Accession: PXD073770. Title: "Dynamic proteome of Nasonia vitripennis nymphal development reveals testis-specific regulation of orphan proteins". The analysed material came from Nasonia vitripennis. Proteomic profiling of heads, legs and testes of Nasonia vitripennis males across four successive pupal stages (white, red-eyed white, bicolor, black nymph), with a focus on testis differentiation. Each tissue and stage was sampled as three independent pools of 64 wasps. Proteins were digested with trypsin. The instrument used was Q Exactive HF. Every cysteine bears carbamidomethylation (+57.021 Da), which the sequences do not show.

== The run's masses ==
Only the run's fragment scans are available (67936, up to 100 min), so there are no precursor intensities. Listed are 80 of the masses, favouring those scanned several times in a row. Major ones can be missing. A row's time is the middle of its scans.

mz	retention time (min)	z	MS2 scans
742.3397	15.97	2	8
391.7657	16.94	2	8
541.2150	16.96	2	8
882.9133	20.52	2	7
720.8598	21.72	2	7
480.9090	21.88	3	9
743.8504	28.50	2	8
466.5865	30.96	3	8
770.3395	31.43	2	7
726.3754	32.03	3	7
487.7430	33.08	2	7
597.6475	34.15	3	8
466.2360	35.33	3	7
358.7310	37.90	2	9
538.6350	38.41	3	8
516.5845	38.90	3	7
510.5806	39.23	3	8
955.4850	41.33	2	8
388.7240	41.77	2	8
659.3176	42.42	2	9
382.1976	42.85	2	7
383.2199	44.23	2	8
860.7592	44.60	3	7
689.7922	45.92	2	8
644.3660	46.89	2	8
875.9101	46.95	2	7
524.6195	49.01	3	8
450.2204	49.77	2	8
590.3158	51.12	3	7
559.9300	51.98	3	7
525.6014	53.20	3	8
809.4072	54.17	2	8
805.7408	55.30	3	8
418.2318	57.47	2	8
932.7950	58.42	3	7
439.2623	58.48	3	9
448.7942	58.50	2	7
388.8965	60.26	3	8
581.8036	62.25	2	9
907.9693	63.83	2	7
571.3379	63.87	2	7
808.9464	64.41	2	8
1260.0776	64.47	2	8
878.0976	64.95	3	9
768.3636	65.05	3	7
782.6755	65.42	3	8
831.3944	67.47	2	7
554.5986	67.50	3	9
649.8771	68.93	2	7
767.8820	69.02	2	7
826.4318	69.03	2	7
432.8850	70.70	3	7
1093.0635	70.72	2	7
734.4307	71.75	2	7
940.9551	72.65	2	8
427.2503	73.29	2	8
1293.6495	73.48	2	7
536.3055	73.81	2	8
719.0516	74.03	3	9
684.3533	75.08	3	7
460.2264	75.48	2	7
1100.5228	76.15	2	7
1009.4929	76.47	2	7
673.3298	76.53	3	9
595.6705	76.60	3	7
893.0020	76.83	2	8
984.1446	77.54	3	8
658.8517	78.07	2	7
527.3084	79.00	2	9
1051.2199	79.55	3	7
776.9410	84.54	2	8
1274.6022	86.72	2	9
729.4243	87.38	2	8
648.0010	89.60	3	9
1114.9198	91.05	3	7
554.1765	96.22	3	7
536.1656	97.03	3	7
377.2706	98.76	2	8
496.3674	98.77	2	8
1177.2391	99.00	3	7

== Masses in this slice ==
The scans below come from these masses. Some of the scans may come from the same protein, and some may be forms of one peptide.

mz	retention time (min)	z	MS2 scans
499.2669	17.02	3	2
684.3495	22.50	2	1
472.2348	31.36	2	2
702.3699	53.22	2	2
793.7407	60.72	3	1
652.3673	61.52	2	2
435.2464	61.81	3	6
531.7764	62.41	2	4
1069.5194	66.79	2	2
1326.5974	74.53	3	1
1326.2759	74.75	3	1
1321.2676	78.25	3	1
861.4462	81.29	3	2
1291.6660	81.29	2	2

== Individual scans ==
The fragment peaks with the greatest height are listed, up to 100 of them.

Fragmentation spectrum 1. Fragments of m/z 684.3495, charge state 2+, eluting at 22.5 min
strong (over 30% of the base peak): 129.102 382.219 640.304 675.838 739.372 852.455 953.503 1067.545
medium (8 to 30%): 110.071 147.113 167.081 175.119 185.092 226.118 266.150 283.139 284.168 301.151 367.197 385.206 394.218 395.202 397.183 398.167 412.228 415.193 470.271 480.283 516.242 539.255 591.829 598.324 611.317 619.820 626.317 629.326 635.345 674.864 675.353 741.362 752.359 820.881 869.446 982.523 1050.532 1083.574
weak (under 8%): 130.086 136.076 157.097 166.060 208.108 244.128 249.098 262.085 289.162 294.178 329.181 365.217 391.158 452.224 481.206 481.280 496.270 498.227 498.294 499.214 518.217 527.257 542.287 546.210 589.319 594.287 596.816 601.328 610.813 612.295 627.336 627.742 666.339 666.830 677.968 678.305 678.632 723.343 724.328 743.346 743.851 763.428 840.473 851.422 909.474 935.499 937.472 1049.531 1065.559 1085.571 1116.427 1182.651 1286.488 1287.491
First choice: GDKNTIVTSYNR, very high, 99%
Source protein: Aconitate hydratase, mitochondrial (A0A7M7IW42)
Assigned peaks: immonium Y at 136.076, y1 at 175.119, int DK at 244.128, b3-18 at 283.139, y2 at 289.162, b3 at 301.151, int NTI at 329.181, b4-18 at 397.183, b4-17 at 398.167, b4 at 415.193, y3 at 452.224, b5-18 at 498.227, b5-17 at 499.214, b5 at 516.242, y4 at 539.255, y10-18(2+) at 589.319, y10(2+) at 598.324, a6 at 601.328, b6-18 at 611.317, b6-17 at 612.295, b6 at 629.326, y5 at 640.304, precursor-17(2+) at 675.838, y6 at 739.372, y7 at 852.455, y8-18 at 935.499, y8 at 953.503, y9-18 at 1049.531, y9-18 M+1 at 1050.532, y9 at 1067.545
Another precursor seems to contribute: PSVTLKDVDQHK/2 at m/z 683.87, with y1 at 147.113, b2 at 185.092, b4 at 385.206, y3 at 412.228, b5 at 498.294, y4 at 527.257, y7 at 869.446, y8 at 982.523, y9 at 1083.574, y10 at 1182.651

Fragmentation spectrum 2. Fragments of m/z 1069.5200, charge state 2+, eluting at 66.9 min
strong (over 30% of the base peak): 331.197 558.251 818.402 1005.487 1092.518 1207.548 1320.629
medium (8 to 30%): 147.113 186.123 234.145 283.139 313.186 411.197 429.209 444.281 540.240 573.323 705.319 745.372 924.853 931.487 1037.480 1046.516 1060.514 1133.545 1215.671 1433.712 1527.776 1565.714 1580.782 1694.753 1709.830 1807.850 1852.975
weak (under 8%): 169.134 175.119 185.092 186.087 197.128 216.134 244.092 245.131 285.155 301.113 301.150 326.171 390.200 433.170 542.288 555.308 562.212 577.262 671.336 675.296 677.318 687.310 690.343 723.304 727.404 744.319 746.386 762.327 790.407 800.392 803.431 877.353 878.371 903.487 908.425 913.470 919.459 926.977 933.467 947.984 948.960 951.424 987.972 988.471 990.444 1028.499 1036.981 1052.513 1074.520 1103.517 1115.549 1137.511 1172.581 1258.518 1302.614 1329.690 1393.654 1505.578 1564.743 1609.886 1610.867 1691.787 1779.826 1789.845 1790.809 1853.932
First choice: GADGKEFLLDSPYGDELPSK, very high, 99%
Source protein: Aconitate hydratase, mitochondrial (A0A7M7IW42)
Assigned peaks: y1 at 147.113, int SP at 185.092, int GK at 186.123, y2-18 at 216.134, y2 at 234.145, b3 at 244.092, b4 at 301.113, int DGK at 301.150, y3-18 at 313.186, y3 at 331.197, int EFL at 390.200, b5-18 at 411.197, b5 at 429.209, int PYGD at 433.170, y4 at 444.281, b6-18 at 540.240, y5-18 at 555.308, b6 at 558.251, int PYGDE at 562.212, y5 at 573.323, int PYGDEL at 675.296, b7-18 at 687.310, b7 at 705.319, y7 at 745.372, a8 at 790.407, b8-18 at 800.392, b8 at 818.402, a9 at 903.487, b9-18 at 913.470, y16(2+) at 919.459, b9 at 931.487, y9 at 1005.487, b10-18 at 1028.499, b10 at 1046.516, precursor-18(2+) at 1060.514, y10 at 1092.518, b11 at 1133.545, y11 at 1207.548, y12-18 at 1302.614, y12 at 1320.629, b13 at 1393.654, y13 at 1433.712, b15 at 1565.714, y14 at 1580.782, b16 at 1694.753, y15 at 1709.830, b17-17 at 1790.809, b17 at 1807.850

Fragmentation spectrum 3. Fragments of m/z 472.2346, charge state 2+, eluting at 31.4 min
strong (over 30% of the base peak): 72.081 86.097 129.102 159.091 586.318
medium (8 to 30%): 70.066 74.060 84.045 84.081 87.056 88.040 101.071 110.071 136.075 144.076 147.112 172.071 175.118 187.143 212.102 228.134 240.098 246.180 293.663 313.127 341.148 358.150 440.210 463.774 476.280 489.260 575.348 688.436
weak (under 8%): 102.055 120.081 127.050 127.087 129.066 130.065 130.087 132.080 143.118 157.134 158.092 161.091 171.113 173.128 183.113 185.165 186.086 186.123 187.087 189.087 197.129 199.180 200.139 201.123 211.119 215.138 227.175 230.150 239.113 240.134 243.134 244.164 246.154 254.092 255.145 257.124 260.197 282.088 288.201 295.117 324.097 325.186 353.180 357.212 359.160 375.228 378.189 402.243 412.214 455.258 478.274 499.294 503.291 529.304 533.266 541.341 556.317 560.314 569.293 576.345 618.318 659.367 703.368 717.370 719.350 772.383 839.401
First choice: NGWPNEVK, very high, 99%
Source protein: Aconitate hydratase, mitochondrial (A0A7M7IW42)
Assigned peaks: immonium P at 70.066, immonium V at 72.081, immonium E-18 at 84.045, immonium K-17 at 84.081, a1 at 87.056, immonium E at 102.055, y1-18 at 129.102, y1-17 at 130.087, a2 at 144.076, y1 at 147.112, immonium W at 159.091, b2 at 172.071, y2 at 246.180, y5(2+) at 293.663, int PNE at 341.148, y3-18 at 357.212, b3 at 358.150, y6-17(2+) at 378.189, int PNEV at 440.210, y5-17 at 569.293, y5 at 586.318

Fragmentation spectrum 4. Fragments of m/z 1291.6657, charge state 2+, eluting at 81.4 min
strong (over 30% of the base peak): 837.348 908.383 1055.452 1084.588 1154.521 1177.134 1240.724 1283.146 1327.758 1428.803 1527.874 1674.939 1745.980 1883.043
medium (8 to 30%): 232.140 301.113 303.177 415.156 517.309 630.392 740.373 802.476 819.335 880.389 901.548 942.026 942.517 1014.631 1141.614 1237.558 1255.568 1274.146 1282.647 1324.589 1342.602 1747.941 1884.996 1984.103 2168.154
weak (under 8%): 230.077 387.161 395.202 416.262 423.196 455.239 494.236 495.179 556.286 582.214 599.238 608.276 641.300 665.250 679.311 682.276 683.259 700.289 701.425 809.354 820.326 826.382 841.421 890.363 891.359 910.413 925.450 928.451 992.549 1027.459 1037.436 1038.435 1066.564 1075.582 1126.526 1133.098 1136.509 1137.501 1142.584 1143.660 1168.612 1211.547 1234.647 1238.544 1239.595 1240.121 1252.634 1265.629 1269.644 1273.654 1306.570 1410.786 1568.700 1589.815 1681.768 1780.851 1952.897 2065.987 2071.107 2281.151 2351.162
First choice: NDANPSTHAFVTSPELVTALTLAGR, very high, 99%
Source protein: Aconitate hydratase, mitochondrial (A0A7M7IW42)
Assigned peaks: b2 at 230.077, y2 at 232.140, b3 at 301.113, y3 at 303.177, a4 at 387.161, b4 at 415.156, y4 at 416.262, int PSTH at 423.196, int HAFV at 455.239, int PSTHA at 494.236, b5-17 at 495.179, y5 at 517.309, b6-17 at 582.214, b6 at 599.238, y6 at 630.392, int PSTHAF at 641.300, b7-18 at 682.276, b7-17 at 683.259, b7 at 700.289, y7 at 701.425, y8 at 802.476, a8 at 809.354, b8-18 at 819.335, b8-17 at 820.326, b8 at 837.348, a9 at 880.389, b9-17 at 891.359, y9 at 901.548, b9 at 908.383, y18(2+) at 942.026, y19(2+) at 992.549, y10 at 1014.631, a10 at 1027.459, b10-18 at 1037.436, b10-17 at 1038.435, b10 at 1055.452, y21-18(2+) at 1075.582, y21(2+) at 1084.588, a11 at 1126.526, y22-17(2+) at 1133.098, b11-18 at 1136.509, b11-17 at 1137.501, y22(2+) at 1141.614, y11 at 1143.660, b11 at 1154.521, y23-17(2+) at 1168.612, y23(2+) at 1177.134, y24(2+) at 1234.647, b12-18 at 1237.558, b12-17 at 1238.544, y12 at 1240.724, b12 at 1255.568, precursor-18(2+) at 1282.647, precursor-17(2+) at 1283.146, b13-18 at 1324.589, y13 at 1327.758, b13 at 1342.602, y14-18 at 1410.786, y14 at 1428.803, y15 at 1527.874, b15 at 1568.700, y16 at 1674.939, b16 at 1681.768, y17 at 1745.980, b17 at 1780.851, y18 at 1883.043, y19 at 1984.103, y20 at 2071.107, y21 at 2168.154, b23 at 2351.162

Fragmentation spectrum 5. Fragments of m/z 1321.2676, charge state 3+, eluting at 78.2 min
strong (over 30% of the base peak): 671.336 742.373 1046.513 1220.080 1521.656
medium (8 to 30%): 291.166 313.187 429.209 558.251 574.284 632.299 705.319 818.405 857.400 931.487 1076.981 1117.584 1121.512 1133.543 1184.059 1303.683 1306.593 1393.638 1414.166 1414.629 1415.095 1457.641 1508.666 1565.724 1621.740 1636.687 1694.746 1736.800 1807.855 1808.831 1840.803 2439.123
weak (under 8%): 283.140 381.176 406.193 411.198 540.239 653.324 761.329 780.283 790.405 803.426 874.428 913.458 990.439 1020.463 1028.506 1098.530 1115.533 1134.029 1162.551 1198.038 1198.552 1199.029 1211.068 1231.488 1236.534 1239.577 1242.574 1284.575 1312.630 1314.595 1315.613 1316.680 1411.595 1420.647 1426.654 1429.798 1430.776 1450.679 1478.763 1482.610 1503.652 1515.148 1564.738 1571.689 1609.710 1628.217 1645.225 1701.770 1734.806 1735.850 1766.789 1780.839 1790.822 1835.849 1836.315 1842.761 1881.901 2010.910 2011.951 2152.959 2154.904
First choice: GADGKEFLLDSPYGDELPSKGFDPGMDTYDAPPADGSK at M+2, very high, 99%
Source protein: Aconitate hydratase, mitochondrial (A0A7M7IW42)
Assigned peaks: y3 at 291.166, int PSK at 313.187, int DAPP at 381.176, y4 at 406.193, b5-18 at 411.198, b5 at 429.209, b6-18 at 540.239, b6 at 558.251, y6 at 574.284, int PSKGFD at 632.299, y7-18 at 653.324, y7 at 671.336, b7 at 705.319, y8 at 742.373, y15(2+) at 761.329, a8 at 790.405, b8 at 818.405, y9 at 857.400, b9 at 931.487, y10 at 1020.463, b10-18 at 1028.506, b10 at 1046.513, y21(2+) at 1076.981, b11-18 at 1115.533, y11 at 1121.512, b11 at 1133.543, b22(2+) at 1162.551, y23(2+) at 1198.038, b23-18(2+) at 1211.068, b23(2+) at 1220.080, y12 at 1236.534, y35(3+) at 1239.577, precursor-18(3+) at 1314.595, b14 at 1450.679, y28(2+) at 1457.641, y15-18 at 1503.652, y29(2+) at 1515.148, y15 at 1521.656, b15 at 1565.724, y30(2+) at 1571.689, b30(2+) at 1609.710, y31(2+) at 1628.217, y16 at 1636.687, b31(2+) at 1645.225, b16 at 1694.746, y32(2+) at 1701.770, b17-17 at 1790.822, b17 at 1807.855, y21 at 2152.959, b23 at 2439.123

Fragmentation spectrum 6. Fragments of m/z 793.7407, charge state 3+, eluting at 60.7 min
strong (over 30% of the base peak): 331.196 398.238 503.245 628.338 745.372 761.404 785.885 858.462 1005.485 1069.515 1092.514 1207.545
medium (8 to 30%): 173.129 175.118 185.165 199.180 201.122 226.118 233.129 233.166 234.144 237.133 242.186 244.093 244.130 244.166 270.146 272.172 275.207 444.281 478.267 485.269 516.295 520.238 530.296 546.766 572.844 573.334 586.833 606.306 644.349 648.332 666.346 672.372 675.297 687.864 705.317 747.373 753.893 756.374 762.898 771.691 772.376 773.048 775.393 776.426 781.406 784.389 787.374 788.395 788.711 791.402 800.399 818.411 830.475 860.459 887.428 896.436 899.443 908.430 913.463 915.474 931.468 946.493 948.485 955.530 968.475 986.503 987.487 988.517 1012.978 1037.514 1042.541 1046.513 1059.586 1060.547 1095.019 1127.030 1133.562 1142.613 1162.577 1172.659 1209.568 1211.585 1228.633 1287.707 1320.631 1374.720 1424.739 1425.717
Against scan 2, this peptide measures about 241.17 Da heavier. The peaks in common include scan 2's y2, y3, y4, y7, y9, y10, y11 and y12. Shifted by that mass: scan 2's b3 to 485.269 (b5 here), b7 to 946.493 (b9 here), b8 to 1059.586 (b10 here), b9 to 1172.659 (b11 here), b10 to 1287.707 (b12 here).
First choice: LKGADGKEFLLDSPYGDELPSK, very high, 99%
Source protein: Aconitate hydratase, mitochondrial (A0A7M7IW42)
Assigned peaks: y2 at 234.144, b2 at 242.186, int GAD at 244.093, y3 at 331.196, y4 at 444.281, b5 at 485.269, y9(2+) at 503.245, b10(2+) at 530.296, y10(2+) at 546.766, b11(2+) at 586.833, b12(2+) at 644.349, int PYGDEL at 675.297, b13(2+) at 687.864, y7 at 745.372, b8-18 at 781.406, y8 at 908.430, b9 at 946.493, b18(2+) at 968.475, y9-18 at 987.487, y9 at 1005.485, b10-17 at 1042.541, b10 at 1059.586, y20(2+) at 1069.515, y10 at 1092.514, y21(2+) at 1133.562, b11 at 1172.659, y11 at 1207.545, b12 at 1287.707, y12 at 1320.631, b13 at 1374.720

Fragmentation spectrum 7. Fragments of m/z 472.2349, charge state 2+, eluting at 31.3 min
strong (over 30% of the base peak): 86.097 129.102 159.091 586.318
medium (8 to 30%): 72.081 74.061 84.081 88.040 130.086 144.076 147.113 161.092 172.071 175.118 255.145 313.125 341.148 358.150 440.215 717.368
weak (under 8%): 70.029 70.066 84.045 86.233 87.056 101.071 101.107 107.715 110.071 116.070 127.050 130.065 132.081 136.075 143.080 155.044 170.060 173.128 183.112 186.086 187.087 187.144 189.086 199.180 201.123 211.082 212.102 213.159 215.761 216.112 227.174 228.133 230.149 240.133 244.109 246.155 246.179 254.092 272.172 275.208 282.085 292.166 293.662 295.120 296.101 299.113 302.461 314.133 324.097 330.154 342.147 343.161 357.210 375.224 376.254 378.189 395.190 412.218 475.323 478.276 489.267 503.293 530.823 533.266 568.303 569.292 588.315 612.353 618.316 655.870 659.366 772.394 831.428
The same precursor as scan 3 and at about the same time. The peaks in common include that scan's b2, b3, y1, y2, y5 and y5(2+).
First choice: NGWPNEVK, very high, 99%
Source protein: Aconitate hydratase, mitochondrial (A0A7M7IW42)
Assigned peaks: immonium P at 70.066, immonium V at 72.081, immonium E-18 at 84.045, immonium K-17 at 84.081, a1 at 87.056, immonium K at 101.107, y1-18 at 129.102, y1-17 at 130.086, a2 at 144.076, y1 at 147.113, b2-17 at 155.044, immonium W at 159.091, b2 at 172.071, int PN at 212.102, int GW-28 at 216.112, int GW at 244.109, y2 at 246.179, y5(2+) at 293.662, a3 at 330.154, int NEV at 343.161, y3-18 at 357.210, b3 at 358.150, y3 at 375.224, y6-17(2+) at 378.189, int PNEV at 440.215, y4 at 489.267, y5-18 at 568.303, y5-17 at 569.292, y5 at 586.318, y6 at 772.394

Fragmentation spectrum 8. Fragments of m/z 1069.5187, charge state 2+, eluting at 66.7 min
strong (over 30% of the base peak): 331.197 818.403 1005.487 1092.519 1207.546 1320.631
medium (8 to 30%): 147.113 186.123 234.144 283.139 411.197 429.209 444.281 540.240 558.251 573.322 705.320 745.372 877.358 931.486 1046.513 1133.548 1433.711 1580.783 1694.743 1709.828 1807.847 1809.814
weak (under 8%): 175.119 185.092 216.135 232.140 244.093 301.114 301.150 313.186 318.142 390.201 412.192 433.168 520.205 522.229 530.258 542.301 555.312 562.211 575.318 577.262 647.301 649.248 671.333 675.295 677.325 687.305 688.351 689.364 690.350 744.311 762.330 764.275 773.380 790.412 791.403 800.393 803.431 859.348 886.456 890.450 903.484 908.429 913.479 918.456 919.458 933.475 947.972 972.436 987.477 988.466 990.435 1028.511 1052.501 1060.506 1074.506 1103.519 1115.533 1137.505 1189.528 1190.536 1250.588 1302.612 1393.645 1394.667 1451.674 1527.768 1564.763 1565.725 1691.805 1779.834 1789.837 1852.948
Same precursor as scan 2 and at about the same time. The peaks in common include scan 2's y9, y10, y11, y12, y13, y14, y15 and y16(2+).
First choice: GADGKEFLLDSPYGDELPSK, very high, 99%
Source protein: Aconitate hydratase, mitochondrial (A0A7M7IW42)
Assigned peaks: y1 at 147.113, int SP at 185.092, int GK at 186.123, y2-18 at 216.135, y2 at 234.144, b3 at 244.093, b4 at 301.114, int DGK at 301.150, y3-18 at 313.186, int PYG at 318.142, y3 at 331.197, int EFL at 390.201, b5-18 at 411.197, b5 at 429.209, int PYGD at 433.168, y4 at 444.281, a6 at 530.258, b6-18 at 540.240, y5-18 at 555.312, b6 at 558.251, int PYGDE at 562.211, y5 at 573.322, int PYGDEL at 675.295, a7 at 677.325, b7-18 at 687.305, y6 at 688.351, b7 at 705.320, y7 at 745.372, a8 at 790.412, b8-18 at 800.393, b8 at 818.403, y8 at 908.429, b9-18 at 913.479, y16(2+) at 919.458, b9 at 931.486, y17(2+) at 947.972, y9-18 at 987.477, y9-17 at 988.466, y9 at 1005.487, b10-18 at 1028.511, b10 at 1046.513, precursor-18(2+) at 1060.506, y10-18 at 1074.506, y10 at 1092.519, b11-18 at 1115.533, b11 at 1133.548, y11-18 at 1189.528, y11-18 M+1 at 1190.536, y11 at 1207.546, y12-18 at 1302.612, y12 at 1320.631, y13 at 1433.711, y14 at 1580.783, y15-18 at 1691.805, b16 at 1694.743, y15 at 1709.828, a17 at 1779.834, b17-18 at 1789.837, b17 at 1807.847

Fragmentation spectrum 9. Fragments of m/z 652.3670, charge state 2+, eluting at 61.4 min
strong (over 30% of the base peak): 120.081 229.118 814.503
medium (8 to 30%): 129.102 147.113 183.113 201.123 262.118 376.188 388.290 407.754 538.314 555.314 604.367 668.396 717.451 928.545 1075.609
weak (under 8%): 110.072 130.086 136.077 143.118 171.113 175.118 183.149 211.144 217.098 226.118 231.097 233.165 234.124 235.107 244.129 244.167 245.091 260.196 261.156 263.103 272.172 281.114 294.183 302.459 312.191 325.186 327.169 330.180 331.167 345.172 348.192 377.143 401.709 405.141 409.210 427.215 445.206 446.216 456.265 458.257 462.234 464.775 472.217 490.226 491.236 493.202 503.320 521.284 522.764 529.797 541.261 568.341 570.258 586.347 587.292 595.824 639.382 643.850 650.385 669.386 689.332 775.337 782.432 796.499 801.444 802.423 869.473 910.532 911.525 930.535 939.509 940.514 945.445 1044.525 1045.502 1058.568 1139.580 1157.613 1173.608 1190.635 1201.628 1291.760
First choice: LDFNPLTDKLK, very high, 99%
Source protein: Aconitate hydratase, mitochondrial (A0A7M7IW42)
Assigned peaks: immonium F at 120.081, y1-18 at 129.102, y1-17 at 130.086, y1 at 147.113, int PL-28 at 183.149, a2 at 201.123, int PL at 211.144, b2 at 229.118, int FN-28 at 234.124, int DF-28 at 235.107, int DK at 244.129, y2 at 260.196, int FN at 262.118, int DF at 263.103, int PLT-18 at 294.183, int PLT at 312.191, int NPL at 325.186, a3 at 348.192, b3 at 376.188, int DFN at 377.143, y3 at 388.290, y7(2+) at 407.754, int PLTD at 427.215, y8-17(2+) at 456.265, int LTDK at 458.257, a4 at 462.234, y8(2+) at 464.775, b4-18 at 472.217, b4 at 490.226, y4 at 503.320, b9(2+) at 522.764, y9-17(2+) at 529.797, y9(2+) at 538.314, int PLTDK at 555.314, b5-17 at 570.258, y5-18 at 586.347, b5 at 587.292, y10(2+) at 595.824, y5 at 604.367, precursor-17(2+) at 643.850, int PLTDKL at 668.396, y6 at 717.451, y7-18 at 796.499, y7 at 814.503, y8-18 at 910.532, y8-17 at 911.525, y8 at 928.545, b9 at 1044.525, y9-17 at 1058.568, y9 at 1075.609, b10 at 1157.613, y10-17 at 1173.608, y10 at 1190.635
Another precursor seems to contribute: VAPEEHPVLLTEAPLNPK/3 at m/z 652.03, with b2 at 171.113, y2 at 244.167, y5 at 568.341, y6 at 639.382, y8 at 869.473, y12 at 1291.760

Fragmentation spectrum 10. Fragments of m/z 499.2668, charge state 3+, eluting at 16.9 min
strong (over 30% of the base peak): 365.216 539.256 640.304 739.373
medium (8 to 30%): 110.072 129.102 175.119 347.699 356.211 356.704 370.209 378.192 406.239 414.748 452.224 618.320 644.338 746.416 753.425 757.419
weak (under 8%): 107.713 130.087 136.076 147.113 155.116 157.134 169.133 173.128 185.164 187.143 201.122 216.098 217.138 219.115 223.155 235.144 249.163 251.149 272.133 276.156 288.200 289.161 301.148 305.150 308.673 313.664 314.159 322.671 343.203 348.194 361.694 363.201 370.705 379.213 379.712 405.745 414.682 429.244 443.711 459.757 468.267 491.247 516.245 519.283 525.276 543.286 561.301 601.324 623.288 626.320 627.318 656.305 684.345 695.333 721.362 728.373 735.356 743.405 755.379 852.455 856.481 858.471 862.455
Relative to scan 1, the neutral mass is about 128.09 Da heavier. The peaks in common include scan 1's y1, y2, y3, y4, y5, y6 and y7. Shifted by that mass: that scan's b3 to 429.244 (b4 here), b4 to 543.286 (b5 here), b5 to 644.338 (b6 here), b6 to 757.419 (b7 here).
First choice: KGDKNTIVTSYNR, very high, 99%
Source protein: Aconitate hydratase, mitochondrial (A0A7M7IW42)
Assigned peaks: immonium Y at 136.076, int VT-28 at 173.128, y1 at 175.119, int VT at 201.122, int NT at 216.098, y2-17 at 272.133, y2 at 289.161, b3 at 301.148, b6-18(2+) at 313.664, b6-17(2+) at 314.159, b6(2+) at 322.671, b7-18(2+) at 370.209, b7(2+) at 379.213, b4 at 429.244, y3 at 452.224, b5-18 at 525.276, y4 at 539.256, b5 at 543.286, b6-18 at 626.320, y5 at 640.304, b6 at 644.338, y12(2+) at 684.345, y6-18 at 721.362, y6 at 739.373, b7 at 757.419, y7 at 852.455, b8 at 856.481

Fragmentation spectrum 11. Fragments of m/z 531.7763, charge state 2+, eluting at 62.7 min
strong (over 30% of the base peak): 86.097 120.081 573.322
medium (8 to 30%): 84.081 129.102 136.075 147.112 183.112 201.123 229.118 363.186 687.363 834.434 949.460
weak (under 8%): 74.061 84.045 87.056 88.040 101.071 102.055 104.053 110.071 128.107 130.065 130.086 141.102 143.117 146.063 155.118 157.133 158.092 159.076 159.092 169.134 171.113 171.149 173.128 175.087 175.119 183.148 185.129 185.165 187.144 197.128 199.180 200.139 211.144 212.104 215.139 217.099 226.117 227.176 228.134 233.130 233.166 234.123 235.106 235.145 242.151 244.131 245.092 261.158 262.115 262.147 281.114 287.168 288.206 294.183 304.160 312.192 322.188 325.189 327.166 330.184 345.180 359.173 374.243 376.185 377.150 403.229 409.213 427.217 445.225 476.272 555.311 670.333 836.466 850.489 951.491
Compared with scan 9, the neutral mass is about 241.18 Da lighter. The peaks in common include that scan's b2, b3 and y1. Shifted by that mass, divided by the ion's charge: scan 9's y5 to 363.186 (y3 here), y6 to 476.272 (y4 here), y7 to 573.322 (y5 here), y7(2+) to 287.168 (y5(2+) here), y8 to 687.363 (y6 here).
First choice: LDFNPLTDK, very high, 99%
Source protein: Aconitate hydratase, mitochondrial (A0A7M7IW42)
Assigned peaks: immonium T at 74.061, immonium K-17 at 84.081, immonium L/I at 86.097, immonium N at 87.056, immonium D at 88.040, immonium F at 120.081, y1-18 at 129.102, y1-17 at 130.086, y1 at 147.112, int PL-28 at 183.148, int LT-28 at 187.144, int LT-18 at 197.128, a2 at 201.123, int PL at 211.144, int NP at 212.104, int LT at 215.139, b2 at 229.118, y2-18 at 244.131, y5(2+) at 287.168, int PLT at 312.192, int NPL at 325.189, y3-18 at 345.180, int FNP at 359.173, y3 at 363.186, b3 at 376.185, int PLTD at 427.217, y4 at 476.272, y5-18 at 555.311, y5 at 573.322, y6-17 at 670.333, y6 at 687.363, y7 at 834.434, y8 at 949.460

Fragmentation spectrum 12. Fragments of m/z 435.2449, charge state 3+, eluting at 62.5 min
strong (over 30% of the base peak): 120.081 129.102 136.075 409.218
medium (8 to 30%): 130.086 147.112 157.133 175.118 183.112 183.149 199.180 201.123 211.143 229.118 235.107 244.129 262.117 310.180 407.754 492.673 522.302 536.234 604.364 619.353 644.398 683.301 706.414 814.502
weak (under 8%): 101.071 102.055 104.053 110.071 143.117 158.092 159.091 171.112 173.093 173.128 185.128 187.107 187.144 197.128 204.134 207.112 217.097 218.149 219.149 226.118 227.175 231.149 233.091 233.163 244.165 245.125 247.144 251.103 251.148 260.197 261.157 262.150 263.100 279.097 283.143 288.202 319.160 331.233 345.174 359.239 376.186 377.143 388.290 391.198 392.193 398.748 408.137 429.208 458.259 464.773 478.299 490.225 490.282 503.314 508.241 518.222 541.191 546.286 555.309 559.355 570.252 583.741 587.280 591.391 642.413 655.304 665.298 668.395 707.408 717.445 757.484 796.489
Same neutral mass as scan 9, in a different charge state. The peaks in common include that scan's y2, y3, y4, y5, y6, y7, y7(2+) and y8(2+).
First choice: LDFNPLTDKLK, very high, 99%
Source protein: Aconitate hydratase, mitochondrial (A0A7M7IW42)
Assigned peaks: immonium F at 120.081, y1-18 at 129.102, y1-17 at 130.086, y1 at 147.112, a2 at 201.123, b2 at 229.118, y2 at 260.197, int TDK at 345.174, b3 at 376.186, int DFN at 377.143, y3 at 388.290, y7-18(2+) at 398.748, y7(2+) at 407.754, int LTDK at 458.259, y8(2+) at 464.773, b4 at 490.225, y4 at 503.314, int PLTDK at 555.309, b5-17 at 570.252, b5 at 587.280, y5 at 604.364, int PLTDKL at 668.395, y6 at 717.445, y7-18 at 796.489, y7 at 814.502
Another precursor seems to contribute: KDEYFPIFSR/3 at m/z 434.55, with y1 at 175.118, b2 at 244.129, y2 at 262.150, y3 at 409.218, y4 at 522.302, b4 at 536.234, y5 at 619.353, b5 at 683.301

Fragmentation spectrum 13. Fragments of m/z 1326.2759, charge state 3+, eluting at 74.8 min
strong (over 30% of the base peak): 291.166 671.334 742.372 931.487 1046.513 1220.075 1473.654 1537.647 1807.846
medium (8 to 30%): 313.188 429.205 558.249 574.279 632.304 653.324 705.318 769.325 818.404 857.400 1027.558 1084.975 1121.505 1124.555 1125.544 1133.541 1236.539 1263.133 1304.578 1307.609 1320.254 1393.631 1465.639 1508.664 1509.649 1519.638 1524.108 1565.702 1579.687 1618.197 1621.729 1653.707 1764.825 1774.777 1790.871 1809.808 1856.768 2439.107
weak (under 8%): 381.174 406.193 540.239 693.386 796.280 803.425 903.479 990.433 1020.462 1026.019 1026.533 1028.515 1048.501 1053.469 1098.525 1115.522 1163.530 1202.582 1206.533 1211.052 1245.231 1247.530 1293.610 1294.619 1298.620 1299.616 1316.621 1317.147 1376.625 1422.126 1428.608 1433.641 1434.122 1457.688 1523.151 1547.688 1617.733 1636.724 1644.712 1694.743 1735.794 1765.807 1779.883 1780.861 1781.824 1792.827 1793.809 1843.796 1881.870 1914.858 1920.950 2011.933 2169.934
First choice: GADGKEFLLDSPYGDELPSKGFDPGM[Oxidation]DTYDAPPADGSK at M+1, moderate, 80% / GADGKEFLLDSPYGDELPSKGFDP[Oxidation]GMDTYDAPPADGSK at M+1, very low, 15%
Same sequence; the site is what is uncertain.
Source protein: Aconitate hydratase, mitochondrial (A0A7M7IW42)
Assigned peaks for the first candidate: y3 at 291.166, int PSK at 313.188, int DAPP at 381.174, y4 at 406.193, b5 at 429.205, b6-18 at 540.239, b6 at 558.249, y6 at 574.279, int PSKGFD at 632.304, y7-18 at 653.324, y7 at 671.334, b7 at 705.318, y8 at 742.372, y15(2+) at 769.325, b8 at 818.404, y9 at 857.400, b9 at 931.487, y10 at 1020.462, b10-18 at 1028.515, b10 at 1046.513, y21(2+) at 1084.975, b11-18 at 1115.522, y11 at 1121.505, b11 at 1133.541, b23-18(2+) at 1211.052, b23(2+) at 1220.075, y12 at 1236.539, precursor-17(3+) at 1320.254, b13-17 at 1376.625, y27(2+) at 1422.126, b14-17 at 1433.641, y28(2+) at 1465.639, y15-64 at 1473.654, y15-18 at 1519.638, y29(2+) at 1523.151, y15 at 1537.647, b15-18 at 1547.688, b15 at 1565.702, y30(2+) at 1579.687, b31-17(2+) at 1644.712, b16 at 1694.743, b17 at 1807.846, y18 at 1856.768, b23 at 2439.107

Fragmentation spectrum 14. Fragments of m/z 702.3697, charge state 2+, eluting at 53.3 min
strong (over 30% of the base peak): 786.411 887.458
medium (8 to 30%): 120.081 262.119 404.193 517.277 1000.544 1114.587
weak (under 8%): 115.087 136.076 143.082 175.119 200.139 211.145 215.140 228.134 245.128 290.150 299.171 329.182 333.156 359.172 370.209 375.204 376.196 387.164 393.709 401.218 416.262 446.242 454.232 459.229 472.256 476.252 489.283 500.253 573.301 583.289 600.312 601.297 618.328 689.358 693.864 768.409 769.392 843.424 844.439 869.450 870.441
First choice: AAFNITPGSEQIR, very high, 99%
Source protein: Aconitate hydratase, mitochondrial (A0A7M7IW42)
Assigned peaks: a2 at 115.087, immonium F at 120.081, b2 at 143.082, y1 at 175.119, int NI-28 at 200.139, int IT at 215.140, int NI at 228.134, int FN at 262.119, b3 at 290.150, int NIT at 329.182, int AFN at 333.156, int FNI at 375.204, a4 at 376.196, b4-17 at 387.164, y7(2+) at 393.709, b4 at 404.193, y3 at 416.262, int AFNI at 446.242, int FNIT at 476.252, a5 at 489.283, b5-17 at 500.253, b5 at 517.277, b6-18 at 600.312, b6-17 at 601.297, b6 at 618.328, y6 at 689.358, y7-17 at 769.392, y7 at 786.411, y8-18 at 869.450, y8 at 887.458, y9 at 1000.544, y10 at 1114.587

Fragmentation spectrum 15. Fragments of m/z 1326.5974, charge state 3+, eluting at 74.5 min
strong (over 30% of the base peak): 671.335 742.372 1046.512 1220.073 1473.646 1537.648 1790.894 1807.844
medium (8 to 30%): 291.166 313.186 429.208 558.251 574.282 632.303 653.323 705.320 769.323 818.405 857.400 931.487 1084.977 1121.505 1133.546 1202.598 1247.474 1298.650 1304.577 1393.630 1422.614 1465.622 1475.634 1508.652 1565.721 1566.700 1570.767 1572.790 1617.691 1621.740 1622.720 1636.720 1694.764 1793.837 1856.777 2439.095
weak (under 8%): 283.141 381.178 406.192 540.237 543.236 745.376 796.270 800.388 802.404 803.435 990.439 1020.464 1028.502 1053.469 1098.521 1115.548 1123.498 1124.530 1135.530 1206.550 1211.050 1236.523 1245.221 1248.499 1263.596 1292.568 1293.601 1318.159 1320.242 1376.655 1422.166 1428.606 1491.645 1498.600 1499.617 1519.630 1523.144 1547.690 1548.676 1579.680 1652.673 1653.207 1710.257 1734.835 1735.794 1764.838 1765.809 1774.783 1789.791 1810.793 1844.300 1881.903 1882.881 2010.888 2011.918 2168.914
First choice: GADGKEFLLDSPYGDELPSKGFDPGM[Oxidation]DTYDAPPADGSK at M+2, moderate, 80% / GADGKEFLLDSPYGDELPSKGFDP[Oxidation]GMDTYDAPPADGSK at M+2, very low, 15%
Same sequence; the site is what is uncertain.
Source protein: Aconitate hydratase, mitochondrial (A0A7M7IW42)
Assigned peaks for the first candidate: y3 at 291.166, int PSK at 313.186, int DAPP at 381.178, y4 at 406.192, b5 at 429.208, b6-18 at 540.237, b6 at 558.251, y6 at 574.282, int PSKGFD at 632.303, y7-18 at 653.323, y7 at 671.335, b7 at 705.320, y8 at 742.372, y15(2+) at 769.323, b8-18 at 800.388, b8 at 818.405, y9 at 857.400, b9 at 931.487, y10 at 1020.464, b10-18 at 1028.502, b10 at 1046.512, y21(2+) at 1084.977, b11-18 at 1115.548, y11 at 1121.505, b11 at 1133.546, b23-18(2+) at 1211.050, b23(2+) at 1220.073, y12 at 1236.523, precursor-17(3+) at 1320.242, b13-17 at 1376.655, y28(2+) at 1465.622, y15-64 at 1473.646, y15-18 at 1519.630, y29(2+) at 1523.144, y15 at 1537.648, b15-18 at 1547.690, b15-17 at 1548.676, b15 at 1565.721, y30(2+) at 1579.680, b30(2+) at 1617.691, y16 at 1652.673, b31(2+) at 1653.207, b16 at 1694.764, b17 at 1807.844, y18 at 1856.777, y21 at 2168.914, b23 at 2439.095

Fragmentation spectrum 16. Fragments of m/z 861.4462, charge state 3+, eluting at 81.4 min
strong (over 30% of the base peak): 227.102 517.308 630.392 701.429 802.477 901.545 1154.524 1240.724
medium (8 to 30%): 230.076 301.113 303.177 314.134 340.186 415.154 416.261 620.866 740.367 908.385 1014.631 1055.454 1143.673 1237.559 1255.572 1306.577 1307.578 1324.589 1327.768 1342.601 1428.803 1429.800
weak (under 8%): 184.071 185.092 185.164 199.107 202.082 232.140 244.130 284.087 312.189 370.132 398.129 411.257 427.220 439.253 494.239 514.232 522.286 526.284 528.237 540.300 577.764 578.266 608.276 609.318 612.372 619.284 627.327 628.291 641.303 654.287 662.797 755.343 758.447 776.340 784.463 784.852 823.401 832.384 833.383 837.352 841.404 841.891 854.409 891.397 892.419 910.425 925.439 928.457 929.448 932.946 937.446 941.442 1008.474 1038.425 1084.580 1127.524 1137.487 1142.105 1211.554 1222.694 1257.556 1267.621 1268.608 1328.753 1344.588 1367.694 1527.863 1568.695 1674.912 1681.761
Same neutral mass as scan 4, in a different charge state and at about the same time. The peaks in common include that scan's y9, y10, y11, y12, y13, y14, y15 and y21(2+).
First choice: NDANPSTHAFVTSPELVTALTLAGR, very high, 99%
Source protein: Aconitate hydratase, mitochondrial (A0A7M7IW42)
Assigned peaks: int PS at 185.092, int PE-28 at 199.107, a2 at 202.082, int PE at 227.102, b2 at 230.076, y2 at 232.140, b3-17 at 284.087, b3 at 301.113, y3 at 303.177, int SPE at 314.134, int PEL at 340.186, b4-17 at 398.129, b4 at 415.154, y4 at 416.261, int SPEL at 427.220, int PELV at 439.253, int PSTHA at 494.239, y5 at 517.308, int PELVT at 540.300, b11(2+) at 577.764, b11(2+) M+1 at 578.266, b12-18(2+) at 619.284, y12(2+) at 620.866, b12(2+) at 628.291, y6 at 630.392, int PSTHAF at 641.303, b13-18(2+) at 662.797, y7 at 701.429, b15-17(2+) at 776.340, y8-18 at 784.463, b15(2+) at 784.852, y8 at 802.477, b16-18(2+) at 832.384, b8 at 837.352, y9 at 901.545, b9 at 908.385, b18-17(2+) at 932.946, b18(2+) at 941.442, y10 at 1014.631, b10-17 at 1038.425, b10 at 1055.454, y21(2+) at 1084.580, b11-17 at 1137.487, y11 at 1143.673, b11 at 1154.524, b12-18 at 1237.559, y12 at 1240.724, b12 at 1255.572, b13-18 at 1324.589, y13 at 1327.768, b13 at 1342.601, y14 at 1428.803, y14 M+1 at 1429.800, y15 at 1527.863, b15 at 1568.695, b16 at 1681.761

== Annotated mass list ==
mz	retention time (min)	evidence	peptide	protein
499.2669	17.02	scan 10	KGDKNTIVTSYNR	Aconitate hydratase, mitochondrial (A0A7M7IW42)
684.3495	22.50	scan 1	GDKNTIVTSYNR	Aconitate hydratase, mitochondrial (A0A7M7IW42)
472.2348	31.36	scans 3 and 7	NGWPNEVK	Aconitate hydratase, mitochondrial (A0A7M7IW42)
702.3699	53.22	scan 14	AAFNITPGSEQIR	Aconitate hydratase, mitochondrial (A0A7M7IW42)
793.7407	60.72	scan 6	LKGADGKEFLLDSPYGDELPSK	Aconitate hydratase, mitochondrial (A0A7M7IW42)
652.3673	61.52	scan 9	LDFNPLTDKLK	Aconitate hydratase, mitochondrial (A0A7M7IW42)
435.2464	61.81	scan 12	LDFNPLTDKLK	Aconitate hydratase, mitochondrial (A0A7M7IW42)
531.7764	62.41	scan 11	LDFNPLTDK	Aconitate hydratase, mitochondrial (A0A7M7IW42)
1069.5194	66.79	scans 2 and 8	GADGKEFLLDSPYGDELPSK	Aconitate hydratase, mitochondrial (A0A7M7IW42)
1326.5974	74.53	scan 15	GADGKEFLLDSPYGDELPSKGFDPGM[Oxidation]DTYDAPPADGSK at M+2 (site uncertain)	Aconitate hydratase, mitochondrial (A0A7M7IW42)
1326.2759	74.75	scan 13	GADGKEFLLDSPYGDELPSKGFDPGM[Oxidation]DTYDAPPADGSK at M+1 (site uncertain)	Aconitate hydratase, mitochondrial (A0A7M7IW42)
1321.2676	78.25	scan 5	GADGKEFLLDSPYGDELPSKGFDPGMDTYDAPPADGSK at M+2	Aconitate hydratase, mitochondrial (A0A7M7IW42)
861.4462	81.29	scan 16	NDANPSTHAFVTSPELVTALTLAGR	Aconitate hydratase, mitochondrial (A0A7M7IW42)
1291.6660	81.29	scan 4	NDANPSTHAFVTSPELVTALTLAGR	Aconitate hydratase, mitochondrial (A0A7M7IW42)

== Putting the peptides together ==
- Scans 1, 2, 3, 4, 5, 6, 7, 8, 9, 10, 11, 12, 13, 14, 15 and 16: 10 peptides of Aconitate hydratase, mitochondrial (A0A7M7IW42). These scans cover residues 377-384, 418-430, 468-480 and 486-559 of its 788 residues.